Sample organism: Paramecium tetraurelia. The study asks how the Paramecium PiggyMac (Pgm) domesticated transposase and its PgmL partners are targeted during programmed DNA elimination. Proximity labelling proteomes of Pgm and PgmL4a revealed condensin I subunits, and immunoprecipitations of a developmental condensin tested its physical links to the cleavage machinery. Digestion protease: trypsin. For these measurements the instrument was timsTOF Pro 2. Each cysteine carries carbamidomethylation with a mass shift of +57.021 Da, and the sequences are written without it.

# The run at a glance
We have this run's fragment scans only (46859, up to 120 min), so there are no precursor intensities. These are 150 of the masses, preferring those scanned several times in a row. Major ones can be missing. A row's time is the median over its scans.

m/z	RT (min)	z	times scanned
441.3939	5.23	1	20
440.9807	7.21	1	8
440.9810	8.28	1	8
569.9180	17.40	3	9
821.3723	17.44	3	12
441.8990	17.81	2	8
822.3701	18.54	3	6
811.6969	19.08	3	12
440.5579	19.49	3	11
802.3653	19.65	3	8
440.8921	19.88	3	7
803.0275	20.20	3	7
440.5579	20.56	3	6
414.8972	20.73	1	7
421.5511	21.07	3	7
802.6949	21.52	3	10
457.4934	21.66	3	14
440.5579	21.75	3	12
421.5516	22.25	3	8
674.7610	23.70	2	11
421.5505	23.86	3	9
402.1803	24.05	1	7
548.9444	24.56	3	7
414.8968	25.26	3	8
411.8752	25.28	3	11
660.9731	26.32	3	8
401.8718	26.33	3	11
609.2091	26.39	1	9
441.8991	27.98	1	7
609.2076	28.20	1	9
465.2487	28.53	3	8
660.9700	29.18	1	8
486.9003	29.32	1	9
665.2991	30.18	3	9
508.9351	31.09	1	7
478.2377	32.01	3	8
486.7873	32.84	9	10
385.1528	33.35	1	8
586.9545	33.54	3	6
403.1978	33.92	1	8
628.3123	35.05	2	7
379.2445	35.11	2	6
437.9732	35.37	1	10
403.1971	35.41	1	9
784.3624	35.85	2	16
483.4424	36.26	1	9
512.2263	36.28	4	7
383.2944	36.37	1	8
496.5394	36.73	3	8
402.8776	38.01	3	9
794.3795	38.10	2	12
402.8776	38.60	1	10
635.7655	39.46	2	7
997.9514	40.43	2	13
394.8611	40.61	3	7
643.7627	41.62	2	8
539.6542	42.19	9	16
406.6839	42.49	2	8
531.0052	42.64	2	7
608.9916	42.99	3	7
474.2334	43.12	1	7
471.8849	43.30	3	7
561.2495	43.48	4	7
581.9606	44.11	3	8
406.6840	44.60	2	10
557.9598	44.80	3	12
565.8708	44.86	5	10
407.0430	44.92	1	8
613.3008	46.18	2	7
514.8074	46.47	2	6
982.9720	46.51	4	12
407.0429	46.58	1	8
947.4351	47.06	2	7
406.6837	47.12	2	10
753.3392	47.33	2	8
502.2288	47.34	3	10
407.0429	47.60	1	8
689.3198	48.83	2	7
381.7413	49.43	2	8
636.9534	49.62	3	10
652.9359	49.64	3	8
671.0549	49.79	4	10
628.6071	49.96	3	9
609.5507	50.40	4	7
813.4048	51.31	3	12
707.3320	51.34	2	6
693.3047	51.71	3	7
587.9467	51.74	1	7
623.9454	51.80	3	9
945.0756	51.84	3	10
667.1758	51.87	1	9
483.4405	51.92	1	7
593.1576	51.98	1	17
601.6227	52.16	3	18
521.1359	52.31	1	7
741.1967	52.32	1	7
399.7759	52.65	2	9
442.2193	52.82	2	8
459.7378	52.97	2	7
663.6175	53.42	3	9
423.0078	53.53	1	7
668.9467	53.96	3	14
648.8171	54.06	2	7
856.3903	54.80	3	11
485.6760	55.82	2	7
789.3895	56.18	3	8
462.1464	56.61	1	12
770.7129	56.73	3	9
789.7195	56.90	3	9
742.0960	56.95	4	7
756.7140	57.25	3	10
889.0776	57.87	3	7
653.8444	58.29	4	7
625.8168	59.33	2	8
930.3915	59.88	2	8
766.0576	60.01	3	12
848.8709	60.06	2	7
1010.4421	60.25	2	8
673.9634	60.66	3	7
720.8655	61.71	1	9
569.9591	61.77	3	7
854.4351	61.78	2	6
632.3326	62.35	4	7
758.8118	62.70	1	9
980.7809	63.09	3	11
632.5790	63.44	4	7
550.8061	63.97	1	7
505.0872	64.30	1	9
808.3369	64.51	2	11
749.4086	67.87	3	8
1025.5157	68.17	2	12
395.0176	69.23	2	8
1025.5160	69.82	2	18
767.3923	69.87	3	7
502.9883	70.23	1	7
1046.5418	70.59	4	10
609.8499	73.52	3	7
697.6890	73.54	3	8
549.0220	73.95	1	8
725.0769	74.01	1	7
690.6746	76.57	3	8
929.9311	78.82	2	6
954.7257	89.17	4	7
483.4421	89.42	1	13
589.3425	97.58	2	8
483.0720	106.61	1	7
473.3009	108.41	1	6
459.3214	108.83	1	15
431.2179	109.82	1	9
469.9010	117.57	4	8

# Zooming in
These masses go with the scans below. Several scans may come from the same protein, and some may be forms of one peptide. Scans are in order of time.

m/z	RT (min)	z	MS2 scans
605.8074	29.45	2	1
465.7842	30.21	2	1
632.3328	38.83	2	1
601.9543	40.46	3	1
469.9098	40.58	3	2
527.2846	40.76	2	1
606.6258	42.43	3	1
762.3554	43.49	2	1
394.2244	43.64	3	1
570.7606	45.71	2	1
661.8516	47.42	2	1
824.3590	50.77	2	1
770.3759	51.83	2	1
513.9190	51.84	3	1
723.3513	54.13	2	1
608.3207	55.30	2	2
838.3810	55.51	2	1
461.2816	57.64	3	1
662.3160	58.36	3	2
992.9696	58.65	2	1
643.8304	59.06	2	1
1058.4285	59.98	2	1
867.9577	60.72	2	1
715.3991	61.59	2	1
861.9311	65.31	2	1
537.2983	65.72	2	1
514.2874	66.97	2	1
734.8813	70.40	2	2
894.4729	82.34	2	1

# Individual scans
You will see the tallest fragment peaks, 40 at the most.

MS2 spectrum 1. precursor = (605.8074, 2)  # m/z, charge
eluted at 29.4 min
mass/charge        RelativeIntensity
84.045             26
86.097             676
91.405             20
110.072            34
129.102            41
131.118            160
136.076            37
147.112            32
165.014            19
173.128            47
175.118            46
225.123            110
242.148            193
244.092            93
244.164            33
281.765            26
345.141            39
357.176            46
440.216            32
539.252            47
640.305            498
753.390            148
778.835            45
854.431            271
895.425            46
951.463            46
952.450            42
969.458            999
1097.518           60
Candidates:
1. IQDTITSYNR - firm
Protein: a variant or close relative of SF-assemblin (GSPATT00003161001, A0DYS6)
Matched peaks:
84.045	imm. Q-NH3
86.097	imm. L/I
136.076	imm. Y
175.118	y1
225.123	b2-NH3
242.148	b2
244.092	int QD
345.141	int QDT
357.176	b3
440.216	b4-H2O
539.252	y4
640.305	y5
753.390	y6
854.431	y7
969.458	y8
1097.518	y9

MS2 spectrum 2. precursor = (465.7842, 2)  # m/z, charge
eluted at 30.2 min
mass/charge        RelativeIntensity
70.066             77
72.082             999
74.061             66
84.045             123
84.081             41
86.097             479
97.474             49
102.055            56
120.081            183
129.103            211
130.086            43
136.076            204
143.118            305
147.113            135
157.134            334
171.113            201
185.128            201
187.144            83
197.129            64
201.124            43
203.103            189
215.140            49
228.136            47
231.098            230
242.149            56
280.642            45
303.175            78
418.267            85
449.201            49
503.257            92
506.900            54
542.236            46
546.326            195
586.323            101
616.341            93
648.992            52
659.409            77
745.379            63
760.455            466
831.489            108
Candidates:
1. VATIQLSAK - firm
Protein: KOW domain-containing protein (GSPATT00013468001, A0D4Q4)
Matched peaks:
72.082	imm. V
74.061	imm. T
84.045	imm. Q-NH3
84.081	imm. K-NH3
86.097	imm. L/I
129.103	y1-H2O
130.086	y1-NH3
143.118	a2
147.113	y1
171.113	b2
187.144	int TI-CO
197.129	int TI-H2O
201.124	y2-NH3
215.140	int TI
242.149	int IQ
418.267	y4
546.326	y5
659.409	y6
760.455	y7
831.489	y8

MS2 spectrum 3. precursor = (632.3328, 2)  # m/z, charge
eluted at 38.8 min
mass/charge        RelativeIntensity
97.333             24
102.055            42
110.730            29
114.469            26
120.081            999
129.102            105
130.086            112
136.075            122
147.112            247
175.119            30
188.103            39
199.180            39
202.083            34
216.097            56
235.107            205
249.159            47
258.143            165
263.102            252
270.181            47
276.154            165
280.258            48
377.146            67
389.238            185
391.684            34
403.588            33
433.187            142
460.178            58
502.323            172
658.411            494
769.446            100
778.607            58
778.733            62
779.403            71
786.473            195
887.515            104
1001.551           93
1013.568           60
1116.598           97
Candidates:
1. FDNTQGVIIEK - firm
Protein: KOW domain-containing protein (GSPATT00013468001, A0D4Q4)
Matched peaks:
102.055	imm. E
120.081	imm. F
129.102	y1-H2O
130.086	y1-NH3
147.112	y1
188.103	int NT-CO
216.097	int NT
235.107	a2
258.143	y2-H2O
263.102	b2
270.181	int GVI
276.154	y2
377.146	b3
389.238	y3
460.178	b4-H2O
502.323	y4
658.411	y6
769.446	y7-NH3
786.473	y7
887.515	y8
1001.551	y9
1116.598	y10

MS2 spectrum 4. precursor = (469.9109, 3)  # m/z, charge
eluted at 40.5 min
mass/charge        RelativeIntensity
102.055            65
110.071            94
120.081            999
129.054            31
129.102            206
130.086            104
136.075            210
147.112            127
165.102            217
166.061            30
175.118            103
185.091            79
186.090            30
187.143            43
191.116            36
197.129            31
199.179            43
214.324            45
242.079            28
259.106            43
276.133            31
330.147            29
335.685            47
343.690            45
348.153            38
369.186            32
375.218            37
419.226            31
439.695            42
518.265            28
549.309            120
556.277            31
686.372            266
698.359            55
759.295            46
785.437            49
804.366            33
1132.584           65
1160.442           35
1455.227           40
Candidates:
1. FQPSYVHQVFR - firm
Protein: histone acetyltransferase (GSPATT00014519001, A0D956)
Matched peaks:
110.071	imm. H
120.081	imm. F
136.075	imm. Y
175.118	y1
185.091	int PS
259.106	b2-NH3
276.133	b2
343.690	y5++
348.153	int PSY
518.265	y8++
549.309	y4
686.372	y5
785.437	y6
1132.584	y9

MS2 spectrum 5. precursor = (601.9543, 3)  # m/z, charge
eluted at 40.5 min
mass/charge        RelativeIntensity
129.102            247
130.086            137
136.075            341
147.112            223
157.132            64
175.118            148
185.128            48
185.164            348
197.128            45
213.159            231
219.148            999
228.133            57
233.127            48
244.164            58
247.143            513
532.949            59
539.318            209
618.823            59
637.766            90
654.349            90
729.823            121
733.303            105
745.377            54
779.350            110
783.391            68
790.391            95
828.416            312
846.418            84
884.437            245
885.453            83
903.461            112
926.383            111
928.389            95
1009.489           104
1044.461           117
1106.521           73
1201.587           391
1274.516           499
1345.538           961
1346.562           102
Candidates:
1. FVVLADDCTEDTYKK - good
Protein: a variant or close relative of 40S ribosomal protein S12 (GSPATT00027998001, A0BEJ8)
Matched peaks:
129.102	y1-H2O
130.086	y1-NH3
136.075	imm. Y
147.112	y1
157.132	int LA-CO
185.128	int LA
185.164	int VL-CO
213.159	int VL
219.148	a2
247.143	b2
539.318	y4
637.766	y10++
654.349	y5
729.823	y12++
779.350	y13++
783.391	y6
884.437	y7
1044.461	y8
1274.516	y10
1345.538	y11

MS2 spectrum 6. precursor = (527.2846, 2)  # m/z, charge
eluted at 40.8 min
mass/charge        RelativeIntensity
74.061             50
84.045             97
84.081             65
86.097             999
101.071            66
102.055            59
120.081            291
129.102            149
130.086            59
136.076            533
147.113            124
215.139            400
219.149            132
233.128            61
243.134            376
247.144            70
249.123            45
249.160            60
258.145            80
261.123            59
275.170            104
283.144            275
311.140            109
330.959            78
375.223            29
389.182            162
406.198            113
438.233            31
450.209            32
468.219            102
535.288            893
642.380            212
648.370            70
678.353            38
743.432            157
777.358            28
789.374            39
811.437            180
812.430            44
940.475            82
Candidates:
1. IEYIPYQK - firm
Protein: Uncharacterized protein (GSPATT00023977001, A0E7I2)
Matched peaks:
84.045	imm. E-H2O
84.081	imm. K-NH3
86.097	imm. L/I
101.071	imm. Q
102.055	imm. E
129.102	y1-H2O
130.086	y1-NH3
136.076	imm. Y
147.113	y1
215.139	a2
233.128	int PY-CO
243.134	b2
258.145	y2-NH3
261.123	int PY
275.170	y2
389.182	int PYQ
406.198	b3
438.233	y3
535.288	y4
648.370	y5
811.437	y6
940.475	y7

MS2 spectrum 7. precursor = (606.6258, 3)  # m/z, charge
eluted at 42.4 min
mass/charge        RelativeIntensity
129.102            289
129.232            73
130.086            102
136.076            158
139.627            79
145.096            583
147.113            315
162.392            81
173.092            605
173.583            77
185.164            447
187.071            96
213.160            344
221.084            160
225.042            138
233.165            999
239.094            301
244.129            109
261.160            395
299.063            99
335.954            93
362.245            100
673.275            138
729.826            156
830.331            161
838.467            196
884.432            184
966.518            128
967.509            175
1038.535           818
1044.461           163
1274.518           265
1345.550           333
Candidates:
1. FIVLADDCSEETYKK - firm
Protein: 40S ribosomal protein S12 (GSPATT00027998001, A0BEJ8)
Matched peaks:
129.102	y1-H2O
130.086	y1-NH3
136.076	imm. Y
147.113	y1
233.165	a2
261.160	b2
673.275	y11++
729.826	y12++
884.432	y7
1044.461	y8
1274.518	y10
1345.550	y11

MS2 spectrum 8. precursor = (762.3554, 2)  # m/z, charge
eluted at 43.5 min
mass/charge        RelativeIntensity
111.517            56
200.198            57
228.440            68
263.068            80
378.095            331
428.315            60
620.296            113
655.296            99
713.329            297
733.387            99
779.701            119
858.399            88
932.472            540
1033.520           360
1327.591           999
Candidates:
1. M(+15.99)DDLTAQISTEAGR - good
Protein: KOW domain-containing protein (GSPATT00013468001, A0D4Q4)
Matched peaks:
263.068	b2
378.095	b3
620.296	y6
733.387	y7
932.472	y9
1033.520	y10

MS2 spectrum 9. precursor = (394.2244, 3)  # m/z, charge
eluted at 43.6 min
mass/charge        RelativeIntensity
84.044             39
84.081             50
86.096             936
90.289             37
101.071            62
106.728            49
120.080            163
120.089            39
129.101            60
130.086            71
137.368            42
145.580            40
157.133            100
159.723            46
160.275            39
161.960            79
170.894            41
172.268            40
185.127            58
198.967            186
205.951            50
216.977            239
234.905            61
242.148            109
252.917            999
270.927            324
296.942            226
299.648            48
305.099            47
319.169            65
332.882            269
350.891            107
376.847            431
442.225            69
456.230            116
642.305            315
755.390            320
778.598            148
Candidates:
1. IALQIWHSGR - firm
Protein: NADH:flavin oxidoreductase/NADH oxidase N-terminal domain-containing protein (GSPATT00001737001, A0D6M9)
Matched peaks:
84.044	imm. Q-NH3
86.096	imm. L/I
101.071	imm. Q
157.133	a2
185.127	b2
319.169	y3
442.225	y7++
456.230	y4
642.305	y5
755.390	y6

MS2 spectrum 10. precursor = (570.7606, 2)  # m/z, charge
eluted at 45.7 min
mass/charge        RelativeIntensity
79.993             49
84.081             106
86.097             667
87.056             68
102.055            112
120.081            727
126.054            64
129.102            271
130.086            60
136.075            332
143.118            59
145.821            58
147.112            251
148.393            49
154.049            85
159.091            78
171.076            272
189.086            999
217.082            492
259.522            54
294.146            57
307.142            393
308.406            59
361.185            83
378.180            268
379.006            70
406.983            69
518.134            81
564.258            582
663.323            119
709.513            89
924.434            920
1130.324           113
Candidates:
1. SEGGFVWACK - firm
Protein: Isocitrate dehydrogenase [NADP] (GSPATT00029781001, A0BKT3)
Matched peaks:
84.081	imm. K-NH3
102.055	imm. E
120.081	imm. F
129.102	y1-H2O
130.086	y1-NH3
147.112	y1
159.091	imm. W
189.086	a2
217.082	b2
307.142	y2
361.185	int GGFV
378.180	y3
564.258	y4
663.323	y5
924.434	y8

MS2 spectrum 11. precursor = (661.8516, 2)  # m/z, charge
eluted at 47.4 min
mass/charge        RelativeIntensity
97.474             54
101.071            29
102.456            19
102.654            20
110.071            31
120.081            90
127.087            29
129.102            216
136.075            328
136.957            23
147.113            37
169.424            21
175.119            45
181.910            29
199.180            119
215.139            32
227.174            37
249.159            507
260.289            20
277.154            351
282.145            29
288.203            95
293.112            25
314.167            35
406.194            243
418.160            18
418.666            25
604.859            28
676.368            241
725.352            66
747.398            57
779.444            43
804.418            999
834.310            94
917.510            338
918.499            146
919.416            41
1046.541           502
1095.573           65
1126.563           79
Candidates:
1. LYEIGAGTTEIR - firm
Protein: Isovaleryl-CoA dehydrogenase, mitochondrial (GSPATT00014131001, A0D7Z7)
Matched peaks:
136.075	imm. Y
175.119	y1
249.159	a2
277.154	b2
288.203	y2
293.112	int YE
406.194	b3
676.368	y6
747.398	y7
804.418	y8
917.510	y9
1046.541	y10

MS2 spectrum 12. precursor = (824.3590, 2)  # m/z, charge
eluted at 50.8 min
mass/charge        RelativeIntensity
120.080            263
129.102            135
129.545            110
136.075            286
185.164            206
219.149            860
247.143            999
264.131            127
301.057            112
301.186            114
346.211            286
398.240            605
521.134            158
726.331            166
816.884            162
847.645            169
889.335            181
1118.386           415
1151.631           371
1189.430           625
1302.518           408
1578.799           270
Candidates:
1. FVVLADDCSEDSYK - fair
Protein: a variant or close relative of 40S ribosomal protein S12 (GSPATT00027998001, A0BEJ8), if the peptide is right
Matched peaks:
120.080	imm. F
129.102	y1-H2O
136.075	imm. Y
219.149	a2
247.143	b2
346.211	b3
1118.386	y9
1189.430	y10
1302.518	y11

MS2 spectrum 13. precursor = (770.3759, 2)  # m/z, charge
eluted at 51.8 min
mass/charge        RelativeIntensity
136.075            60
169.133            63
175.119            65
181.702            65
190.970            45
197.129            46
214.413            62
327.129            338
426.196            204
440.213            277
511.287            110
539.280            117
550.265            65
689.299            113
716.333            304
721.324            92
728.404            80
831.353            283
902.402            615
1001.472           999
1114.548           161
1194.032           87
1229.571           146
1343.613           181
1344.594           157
Candidates:
1. VPNDIVADYYSQR - firm
Protein: NADH:flavin oxidoreductase/NADH oxidase N-terminal domain-containing protein (GSPATT00001737001, A0D6M9)
Matched peaks:
136.075	imm. Y
169.133	a2
175.119	y1
197.129	b2
327.129	int PND
426.196	b4
440.213	int PNDI
511.287	a5
539.280	b5
716.333	y5
831.353	y6
902.402	y7
1001.472	y8
1114.548	y9
1229.571	y10
1343.613	y11

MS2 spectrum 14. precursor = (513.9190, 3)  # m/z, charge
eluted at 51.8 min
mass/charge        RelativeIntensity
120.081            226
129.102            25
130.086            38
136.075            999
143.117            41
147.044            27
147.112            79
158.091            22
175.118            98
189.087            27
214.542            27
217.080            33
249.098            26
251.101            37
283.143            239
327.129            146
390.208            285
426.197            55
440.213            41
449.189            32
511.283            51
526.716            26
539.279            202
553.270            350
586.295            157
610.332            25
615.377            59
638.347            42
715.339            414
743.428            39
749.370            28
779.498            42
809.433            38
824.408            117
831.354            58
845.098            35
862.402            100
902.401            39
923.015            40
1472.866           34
The same neutral mass as scan 13, at another charge and at about the same time. Recurring here: scan 13's b4, b5, y1, y6 and y7.
Candidates:
1. VPNDIVADYYSQR - firm
Protein: NADH:flavin oxidoreductase/NADH oxidase N-terminal domain-containing protein (GSPATT00001737001, A0D6M9)
Matched peaks:
136.075	imm. Y
158.091	y1-NH3
175.118	y1
251.101	int YS
327.129	int YY
390.208	y3
426.197	b4
440.213	int PNDI
511.283	a5
539.279	b5
553.270	y4
638.347	b6
824.408	b8
831.354	y6
902.401	y7

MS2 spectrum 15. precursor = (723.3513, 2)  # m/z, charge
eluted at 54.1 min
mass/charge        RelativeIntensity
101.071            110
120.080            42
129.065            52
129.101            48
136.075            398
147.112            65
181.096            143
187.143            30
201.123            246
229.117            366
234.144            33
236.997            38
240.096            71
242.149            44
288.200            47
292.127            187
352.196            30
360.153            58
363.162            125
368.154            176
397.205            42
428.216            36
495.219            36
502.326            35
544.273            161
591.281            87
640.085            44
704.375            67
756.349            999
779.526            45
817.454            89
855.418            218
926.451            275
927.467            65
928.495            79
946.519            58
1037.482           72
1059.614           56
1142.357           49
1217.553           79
Candidates:
1. VEYQAVPDFYSK - firm
Protein: Uncharacterized protein (GSPATT00016986001, A0DHT2)
Matched peaks:
101.071	imm. Q
120.080	imm. F
129.101	y1-H2O
136.075	imm. Y
147.112	y1
201.123	a2
229.117	b2
234.144	y2
292.127	int YQ
360.153	int PDF
363.162	int YQA
397.205	y3
428.216	y7++
544.273	y4
756.349	y6
855.418	y7
926.451	y8
1037.482	y9-NH3

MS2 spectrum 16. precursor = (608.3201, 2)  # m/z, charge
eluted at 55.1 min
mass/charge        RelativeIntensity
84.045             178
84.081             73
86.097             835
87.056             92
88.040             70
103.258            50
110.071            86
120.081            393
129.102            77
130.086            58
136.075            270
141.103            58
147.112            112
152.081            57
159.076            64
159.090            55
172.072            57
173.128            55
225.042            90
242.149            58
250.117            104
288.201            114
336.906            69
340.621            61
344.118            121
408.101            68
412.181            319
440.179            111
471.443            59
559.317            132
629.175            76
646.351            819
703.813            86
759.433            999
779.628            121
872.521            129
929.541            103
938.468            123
Candidates:
1. DGNGLISAAELR - firm
Protein: Calmodulin (CAM, P07463)
Matched peaks:
84.045	imm. E-H2O
86.097	imm. L/I
87.056	imm. N
88.040	a1
159.076	int SA
172.072	int GN
288.201	y2
344.118	b4
440.179	b5-NH3
559.317	y5
646.351	y6
759.433	y7
872.521	y8
929.541	y9

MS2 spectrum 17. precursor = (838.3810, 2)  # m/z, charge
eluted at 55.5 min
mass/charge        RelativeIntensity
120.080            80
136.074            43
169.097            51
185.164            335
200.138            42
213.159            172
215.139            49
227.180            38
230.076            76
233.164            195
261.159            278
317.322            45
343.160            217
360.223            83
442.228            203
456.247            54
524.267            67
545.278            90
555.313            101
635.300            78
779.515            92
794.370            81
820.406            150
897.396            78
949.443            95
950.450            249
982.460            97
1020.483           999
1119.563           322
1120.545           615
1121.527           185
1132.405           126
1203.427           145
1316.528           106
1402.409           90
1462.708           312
Candidates:
1. FIVLADDCSEDTYK - good
Protein: a variant or close relative of 40S ribosomal protein S12 (GSPATT00027998001, A0BEJ8)
Matched peaks:
120.080	imm. F
136.074	imm. Y
233.164	a2
261.159	b2
360.223	b3
1132.405	y9
1316.528	y11
Another precursor seems to contribute: VIDNLVAEQFQNQR [z=2] - b2 213.159, b4 442.228, y4 545.278, b5 555.313, y6 820.406, y7 949.443, y8 1020.483

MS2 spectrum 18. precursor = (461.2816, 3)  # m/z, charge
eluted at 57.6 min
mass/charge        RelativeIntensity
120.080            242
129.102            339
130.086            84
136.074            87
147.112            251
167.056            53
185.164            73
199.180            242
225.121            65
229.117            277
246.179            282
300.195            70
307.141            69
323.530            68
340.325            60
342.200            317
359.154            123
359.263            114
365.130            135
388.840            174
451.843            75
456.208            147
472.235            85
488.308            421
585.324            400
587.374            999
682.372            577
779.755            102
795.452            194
Candidates:
1. LIKDDPLVELVK - firm
Protein: Citrate synthase (GSPATT00003586001, A0E606)
Matched peaks:
129.102	y1-H2O
130.086	y1-NH3
147.112	y1
199.180	a2
229.117	int VE
246.179	y2
342.200	int LVE
359.154	int KDD
359.263	y3
456.208	int KDDP
472.235	int IKDD
488.308	y4
585.324	b5
587.374	y5
682.372	b6
795.452	b7

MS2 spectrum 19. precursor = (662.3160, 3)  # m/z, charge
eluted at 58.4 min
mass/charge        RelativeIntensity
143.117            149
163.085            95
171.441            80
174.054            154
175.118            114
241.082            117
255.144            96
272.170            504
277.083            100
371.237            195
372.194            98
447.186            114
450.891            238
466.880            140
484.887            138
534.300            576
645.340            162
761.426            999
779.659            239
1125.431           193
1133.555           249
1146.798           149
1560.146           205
Candidates:
1. AVM(+15.99)EYEEQEVVQYVPR - good
Protein: Uncharacterized protein (GSPATT00023977001, A0E7I2)
Matched peaks:
143.117	a2
175.118	y1
255.144	y2-NH3
272.170	y2
277.083	int M(+15.99)E
371.237	y3
447.186	b4
534.300	y4
761.426	y6
1125.431	b9

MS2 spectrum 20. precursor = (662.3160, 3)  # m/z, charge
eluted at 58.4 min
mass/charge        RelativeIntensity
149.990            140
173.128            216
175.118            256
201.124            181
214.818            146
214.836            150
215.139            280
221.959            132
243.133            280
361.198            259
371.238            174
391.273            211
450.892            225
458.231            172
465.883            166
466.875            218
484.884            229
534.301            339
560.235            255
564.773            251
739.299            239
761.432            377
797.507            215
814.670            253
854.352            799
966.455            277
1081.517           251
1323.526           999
Same precursor as scan 19 and at about the same time. Recurring here: that scan's y1, y3, y4 and y6.
Candidates:
1. AVM(+15.99)EYEEQEVVQYVPR - good
Protein: Uncharacterized protein (GSPATT00023977001, A0E7I2)
Matched peaks:
175.118	y1
371.238	y3
534.301	y4
739.299	b6
761.432	y6

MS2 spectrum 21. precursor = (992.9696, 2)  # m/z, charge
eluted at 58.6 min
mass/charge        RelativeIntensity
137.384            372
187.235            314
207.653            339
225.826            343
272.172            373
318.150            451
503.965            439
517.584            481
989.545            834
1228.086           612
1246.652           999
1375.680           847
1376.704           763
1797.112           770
Candidates:
1. AVM(+15.99)EYEEQEVVQYVPR - good
Protein: Uncharacterized protein (GSPATT00023977001, A0E7I2)
Matched peaks:
272.172	y2
318.150	b3
989.545	y8
1246.652	y10
1375.680	y11

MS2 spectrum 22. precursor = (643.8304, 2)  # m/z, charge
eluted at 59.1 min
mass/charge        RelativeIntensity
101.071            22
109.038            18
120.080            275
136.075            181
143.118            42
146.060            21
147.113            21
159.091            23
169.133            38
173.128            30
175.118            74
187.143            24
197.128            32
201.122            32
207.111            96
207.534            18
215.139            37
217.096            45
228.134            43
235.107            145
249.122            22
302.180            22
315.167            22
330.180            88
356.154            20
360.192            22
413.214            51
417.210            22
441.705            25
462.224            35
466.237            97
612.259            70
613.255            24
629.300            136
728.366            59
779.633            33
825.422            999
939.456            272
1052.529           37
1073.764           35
Candidates:
1. FSLNPVYYGAR - firm
Protein: Uncharacterized protein (GSPATT00016986001, A0DHT2)
Matched peaks:
120.080	imm. F
136.075	imm. Y
169.133	int PV-CO
173.128	int SL-CO
175.118	y1
197.128	int PV
201.122	int SL
207.111	a2
217.096	b2-H2O
228.134	int LN
235.107	b2
315.167	int SLN
330.180	b3-H2O
360.192	int PVY
413.214	y7++
466.237	y4
629.300	y5
728.366	y6
825.422	y7
939.456	y8

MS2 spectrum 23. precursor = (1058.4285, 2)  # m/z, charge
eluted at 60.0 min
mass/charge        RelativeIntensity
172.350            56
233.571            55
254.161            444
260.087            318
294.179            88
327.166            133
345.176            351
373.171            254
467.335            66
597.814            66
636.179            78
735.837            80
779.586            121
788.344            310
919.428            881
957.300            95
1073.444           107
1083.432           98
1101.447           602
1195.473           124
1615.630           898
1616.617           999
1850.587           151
Candidates:
1. SDGIQPYCDEYSYEDFK - good
Protein: Chromo domain-containing protein (GSPATT00005139001, A0BPC3)
Matched peaks:
260.087	b3
294.179	y2
345.176	a4
373.171	b4
788.344	y6
1195.473	y9
1615.630	y12

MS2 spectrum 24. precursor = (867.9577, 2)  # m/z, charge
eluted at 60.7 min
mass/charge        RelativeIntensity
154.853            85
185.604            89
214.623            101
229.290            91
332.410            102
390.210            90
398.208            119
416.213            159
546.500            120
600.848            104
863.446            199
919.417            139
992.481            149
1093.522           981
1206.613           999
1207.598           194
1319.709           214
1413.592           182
Candidates:
1. ASSGLILTECTLVSQR - good
Protein: NADH:flavin oxidoreductase/NADH oxidase N-terminal domain-containing protein (GSPATT00001737001, A0D6M9)
Matched peaks:
390.210	y3
398.208	b5-H2O
416.213	b5
863.446	y7
992.481	y8
1093.522	y9
1206.613	y10
1319.709	y11

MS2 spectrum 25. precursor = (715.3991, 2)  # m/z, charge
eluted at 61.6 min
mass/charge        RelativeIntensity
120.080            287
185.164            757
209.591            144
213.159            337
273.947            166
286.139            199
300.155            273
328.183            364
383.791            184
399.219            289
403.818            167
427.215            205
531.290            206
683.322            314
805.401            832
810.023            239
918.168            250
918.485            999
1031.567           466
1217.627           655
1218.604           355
Candidates:
1. IVDALISDLQSQK - good
Protein: KOW domain-containing protein (GSPATT00013468001, A0D4Q4)
Matched peaks:
185.164	a2
213.159	b2
286.139	int VDA
300.155	int DAL
328.183	b3
399.219	b4
805.401	y7
918.485	y8
1031.567	y9
1217.627	y11

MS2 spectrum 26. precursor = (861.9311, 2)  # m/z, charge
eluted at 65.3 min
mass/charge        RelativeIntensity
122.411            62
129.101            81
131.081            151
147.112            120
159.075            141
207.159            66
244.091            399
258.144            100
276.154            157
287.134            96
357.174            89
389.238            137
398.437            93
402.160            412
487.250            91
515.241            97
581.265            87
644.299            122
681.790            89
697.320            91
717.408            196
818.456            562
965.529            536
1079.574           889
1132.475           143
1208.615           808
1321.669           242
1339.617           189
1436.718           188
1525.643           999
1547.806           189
Candidates:
1. SAQDLENFTTQVIEK - firm
Protein: Small ribosomal subunit protein uS10 (GSPATT00002116001, A0C909)
Matched peaks:
129.101	y1-H2O
131.081	a2
147.112	y1
159.075	b2
244.091	int QD
258.144	y2-H2O
276.154	y2
287.134	b3
357.174	int QDL
389.238	y3
402.160	b4
487.250	a5
515.241	b5
717.408	y6
818.456	y7
965.529	y8
1079.574	y9
1208.615	y10
1436.718	y12

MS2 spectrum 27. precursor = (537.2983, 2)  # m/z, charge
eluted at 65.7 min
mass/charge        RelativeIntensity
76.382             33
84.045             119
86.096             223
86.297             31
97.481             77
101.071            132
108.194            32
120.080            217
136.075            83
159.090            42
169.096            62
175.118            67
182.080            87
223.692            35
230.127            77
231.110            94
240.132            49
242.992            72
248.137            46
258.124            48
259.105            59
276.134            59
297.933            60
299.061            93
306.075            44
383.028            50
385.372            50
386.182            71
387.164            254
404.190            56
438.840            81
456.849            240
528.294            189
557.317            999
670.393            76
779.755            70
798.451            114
Candidates:
1. QFQIPVWR - firm
Protein: 40S ribosomal protein S12 (GSPATT00027998001, A0BEJ8)
Matched peaks:
84.045	imm. Q-NH3
86.096	imm. L/I
101.071	a1
120.080	imm. F
159.090	imm. W
175.118	y1
248.137	a2
258.124	b2-H2O
259.105	b2-NH3
276.134	b2
386.182	b3-H2O
387.164	b3-NH3
404.190	b3
528.294	prec-H2O++
557.317	y4
670.393	y5
798.451	y6

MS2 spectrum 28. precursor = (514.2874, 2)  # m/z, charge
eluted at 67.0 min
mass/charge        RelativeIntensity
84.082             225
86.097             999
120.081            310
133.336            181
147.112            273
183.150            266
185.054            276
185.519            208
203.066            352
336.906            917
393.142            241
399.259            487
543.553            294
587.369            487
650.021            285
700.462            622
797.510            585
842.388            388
Candidates:
1. DDPLVELVK - good
Protein: Citrate synthase (GSPATT00003586001, A0E606)
Matched peaks:
84.082	imm. K-NH3
86.097	imm. L/I
147.112	y1
203.066	a2
399.259	y7++
587.369	y5
700.462	y6
797.510	y7

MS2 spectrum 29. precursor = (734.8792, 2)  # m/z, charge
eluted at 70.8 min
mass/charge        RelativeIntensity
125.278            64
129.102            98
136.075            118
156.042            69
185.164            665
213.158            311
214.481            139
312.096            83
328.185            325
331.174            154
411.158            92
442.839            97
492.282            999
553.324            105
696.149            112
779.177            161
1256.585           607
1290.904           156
Candidates:
1. VIDFQCTLPTFK - good
Protein: Small ribosomal subunit protein uS10 (GSPATT00002116001, A0C909)
Matched peaks:
129.102	y1-H2O
185.164	a2
213.158	b2
328.185	b3
492.282	y4
1256.585	y10

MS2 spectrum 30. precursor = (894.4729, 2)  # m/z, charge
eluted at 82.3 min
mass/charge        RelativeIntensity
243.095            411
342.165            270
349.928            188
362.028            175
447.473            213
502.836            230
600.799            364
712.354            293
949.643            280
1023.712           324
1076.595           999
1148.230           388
Candidates:
1. (+42.01)-AEVEQLSEELTTLKR - tentative
Protein: 40S ribosomal protein S12 (GSPATT00027998001, A0BEJ8), if the peptide is right
Matched peaks:
243.095	b2
342.165	b3
712.354	b6
1076.595	y9

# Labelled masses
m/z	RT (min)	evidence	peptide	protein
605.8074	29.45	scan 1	IQDTITSYNR	a variant or close relative of SF-assemblin (A0DYS6)
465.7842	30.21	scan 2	VATIQLSAK	KOW domain-containing protein (A0D4Q4)
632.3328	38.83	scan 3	FDNTQGVIIEK	KOW domain-containing protein (A0D4Q4)
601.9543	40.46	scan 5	FVVLADDCTEDTYKK	a variant or close relative of 40S ribosomal protein S12 (A0BEJ8)
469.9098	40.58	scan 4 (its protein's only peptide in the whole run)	FQPSYVHQVFR	histone acetyltransferase (A0D956) (rests on one peptide)
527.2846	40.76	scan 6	IEYIPYQK	Uncharacterized protein (A0E7I2)
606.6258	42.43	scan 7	FIVLADDCSEETYKK	40S ribosomal protein S12 (A0BEJ8)
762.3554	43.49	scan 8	M(+15.99)DDLTAQISTEAGR	KOW domain-containing protein (A0D4Q4)
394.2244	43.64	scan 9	IALQIWHSGR	NADH:flavin oxidoreductase/NADH oxidase N-terminal domain-containing protein (A0D6M9)
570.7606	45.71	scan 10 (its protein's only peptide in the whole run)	SEGGFVWACK	Isocitrate dehydrogenase [NADP] (A0BKT3) (rests on one peptide)
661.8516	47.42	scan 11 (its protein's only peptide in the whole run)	LYEIGAGTTEIR	Isovaleryl-CoA dehydrogenase, mitochondrial (A0D7Z7) (rests on one peptide)
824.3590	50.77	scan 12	FVVLADDCSEDSYK (uncertain)	a variant or close relative of 40S ribosomal protein S12 (A0BEJ8), if the peptide is right
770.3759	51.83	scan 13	VPNDIVADYYSQR	NADH:flavin oxidoreductase/NADH oxidase N-terminal domain-containing protein (A0D6M9)
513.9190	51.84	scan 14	VPNDIVADYYSQR	NADH:flavin oxidoreductase/NADH oxidase N-terminal domain-containing protein (A0D6M9)
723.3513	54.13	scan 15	VEYQAVPDFYSK	Uncharacterized protein (A0DHT2)
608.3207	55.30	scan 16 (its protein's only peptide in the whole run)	DGNGLISAAELR	CAM (rests on one peptide)
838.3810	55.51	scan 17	FIVLADDCSEDTYK	a variant or close relative of 40S ribosomal protein S12 (A0BEJ8)
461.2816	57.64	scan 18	LIKDDPLVELVK	Citrate synthase (A0E606)
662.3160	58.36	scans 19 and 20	AVM(+15.99)EYEEQEVVQYVPR	Uncharacterized protein (A0E7I2)
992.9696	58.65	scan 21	AVM(+15.99)EYEEQEVVQYVPR	Uncharacterized protein (A0E7I2)
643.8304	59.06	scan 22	FSLNPVYYGAR	Uncharacterized protein (A0DHT2)
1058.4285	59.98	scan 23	SDGIQPYCDEYSYEDFK	Chromo domain-containing protein (A0BPC3)
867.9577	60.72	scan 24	ASSGLILTECTLVSQR	NADH:flavin oxidoreductase/NADH oxidase N-terminal domain-containing protein (A0D6M9)
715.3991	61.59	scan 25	IVDALISDLQSQK	KOW domain-containing protein (A0D4Q4)
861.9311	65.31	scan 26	SAQDLENFTTQVIEK	Small ribosomal subunit protein uS10 (A0C909)
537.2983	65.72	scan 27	QFQIPVWR	40S ribosomal protein S12 (A0BEJ8)
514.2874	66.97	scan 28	DDPLVELVK	Citrate synthase (A0E606)
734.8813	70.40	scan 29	VIDFQCTLPTFK	Small ribosomal subunit protein uS10 (A0C909)
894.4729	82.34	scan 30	(+42.01)-AEVEQLSEELTTLKR (uncertain)	40S ribosomal protein S12 (A0BEJ8), if the peptide is right

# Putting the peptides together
- Scans 2, 3, 8 and 25: 4 peptides of KOW domain-containing protein (GSPATT00013468001, A0D4Q4). These scans cover residues 519-545, 665-675 and 732-740 of its 806 residues.
- Scans 5, 7, 17 and 27: 4 peptides of 40S ribosomal protein S12 (GSPATT00027998001, A0BEJ8) or of its close relatives. Scans 12 and 30 may belong here too.
- Scans 6, 19, 20 and 21: 2 peptides of Uncharacterized protein (GSPATT00023977001, A0E7I2). These scans cover residues 124-147 of its 301 residues.
- Scans 9, 13, 14 and 24: 3 peptides of NADH:flavin oxidoreductase/NADH oxidase N-terminal domain-containing protein (GSPATT00001737001, A0D6M9). These scans cover residues 38-66 and 99-108 of its 368 residues.
- Scans 15 and 22: 2 peptides of Uncharacterized protein (GSPATT00016986001, A0DHT2). These scans cover residues 21-31 and 67-78 of its 94 residues.
- Scans 18 and 28: 2 peptides of Citrate synthase (GSPATT00003586001, A0E606). These scans cover residues 354-365 of its 455 residues.
- Scans 26 and 29: 2 peptides of Small ribosomal subunit protein uS10 (GSPATT00002116001, A0C909). These scans cover residues 26-40 and 92-103 of its 122 residues.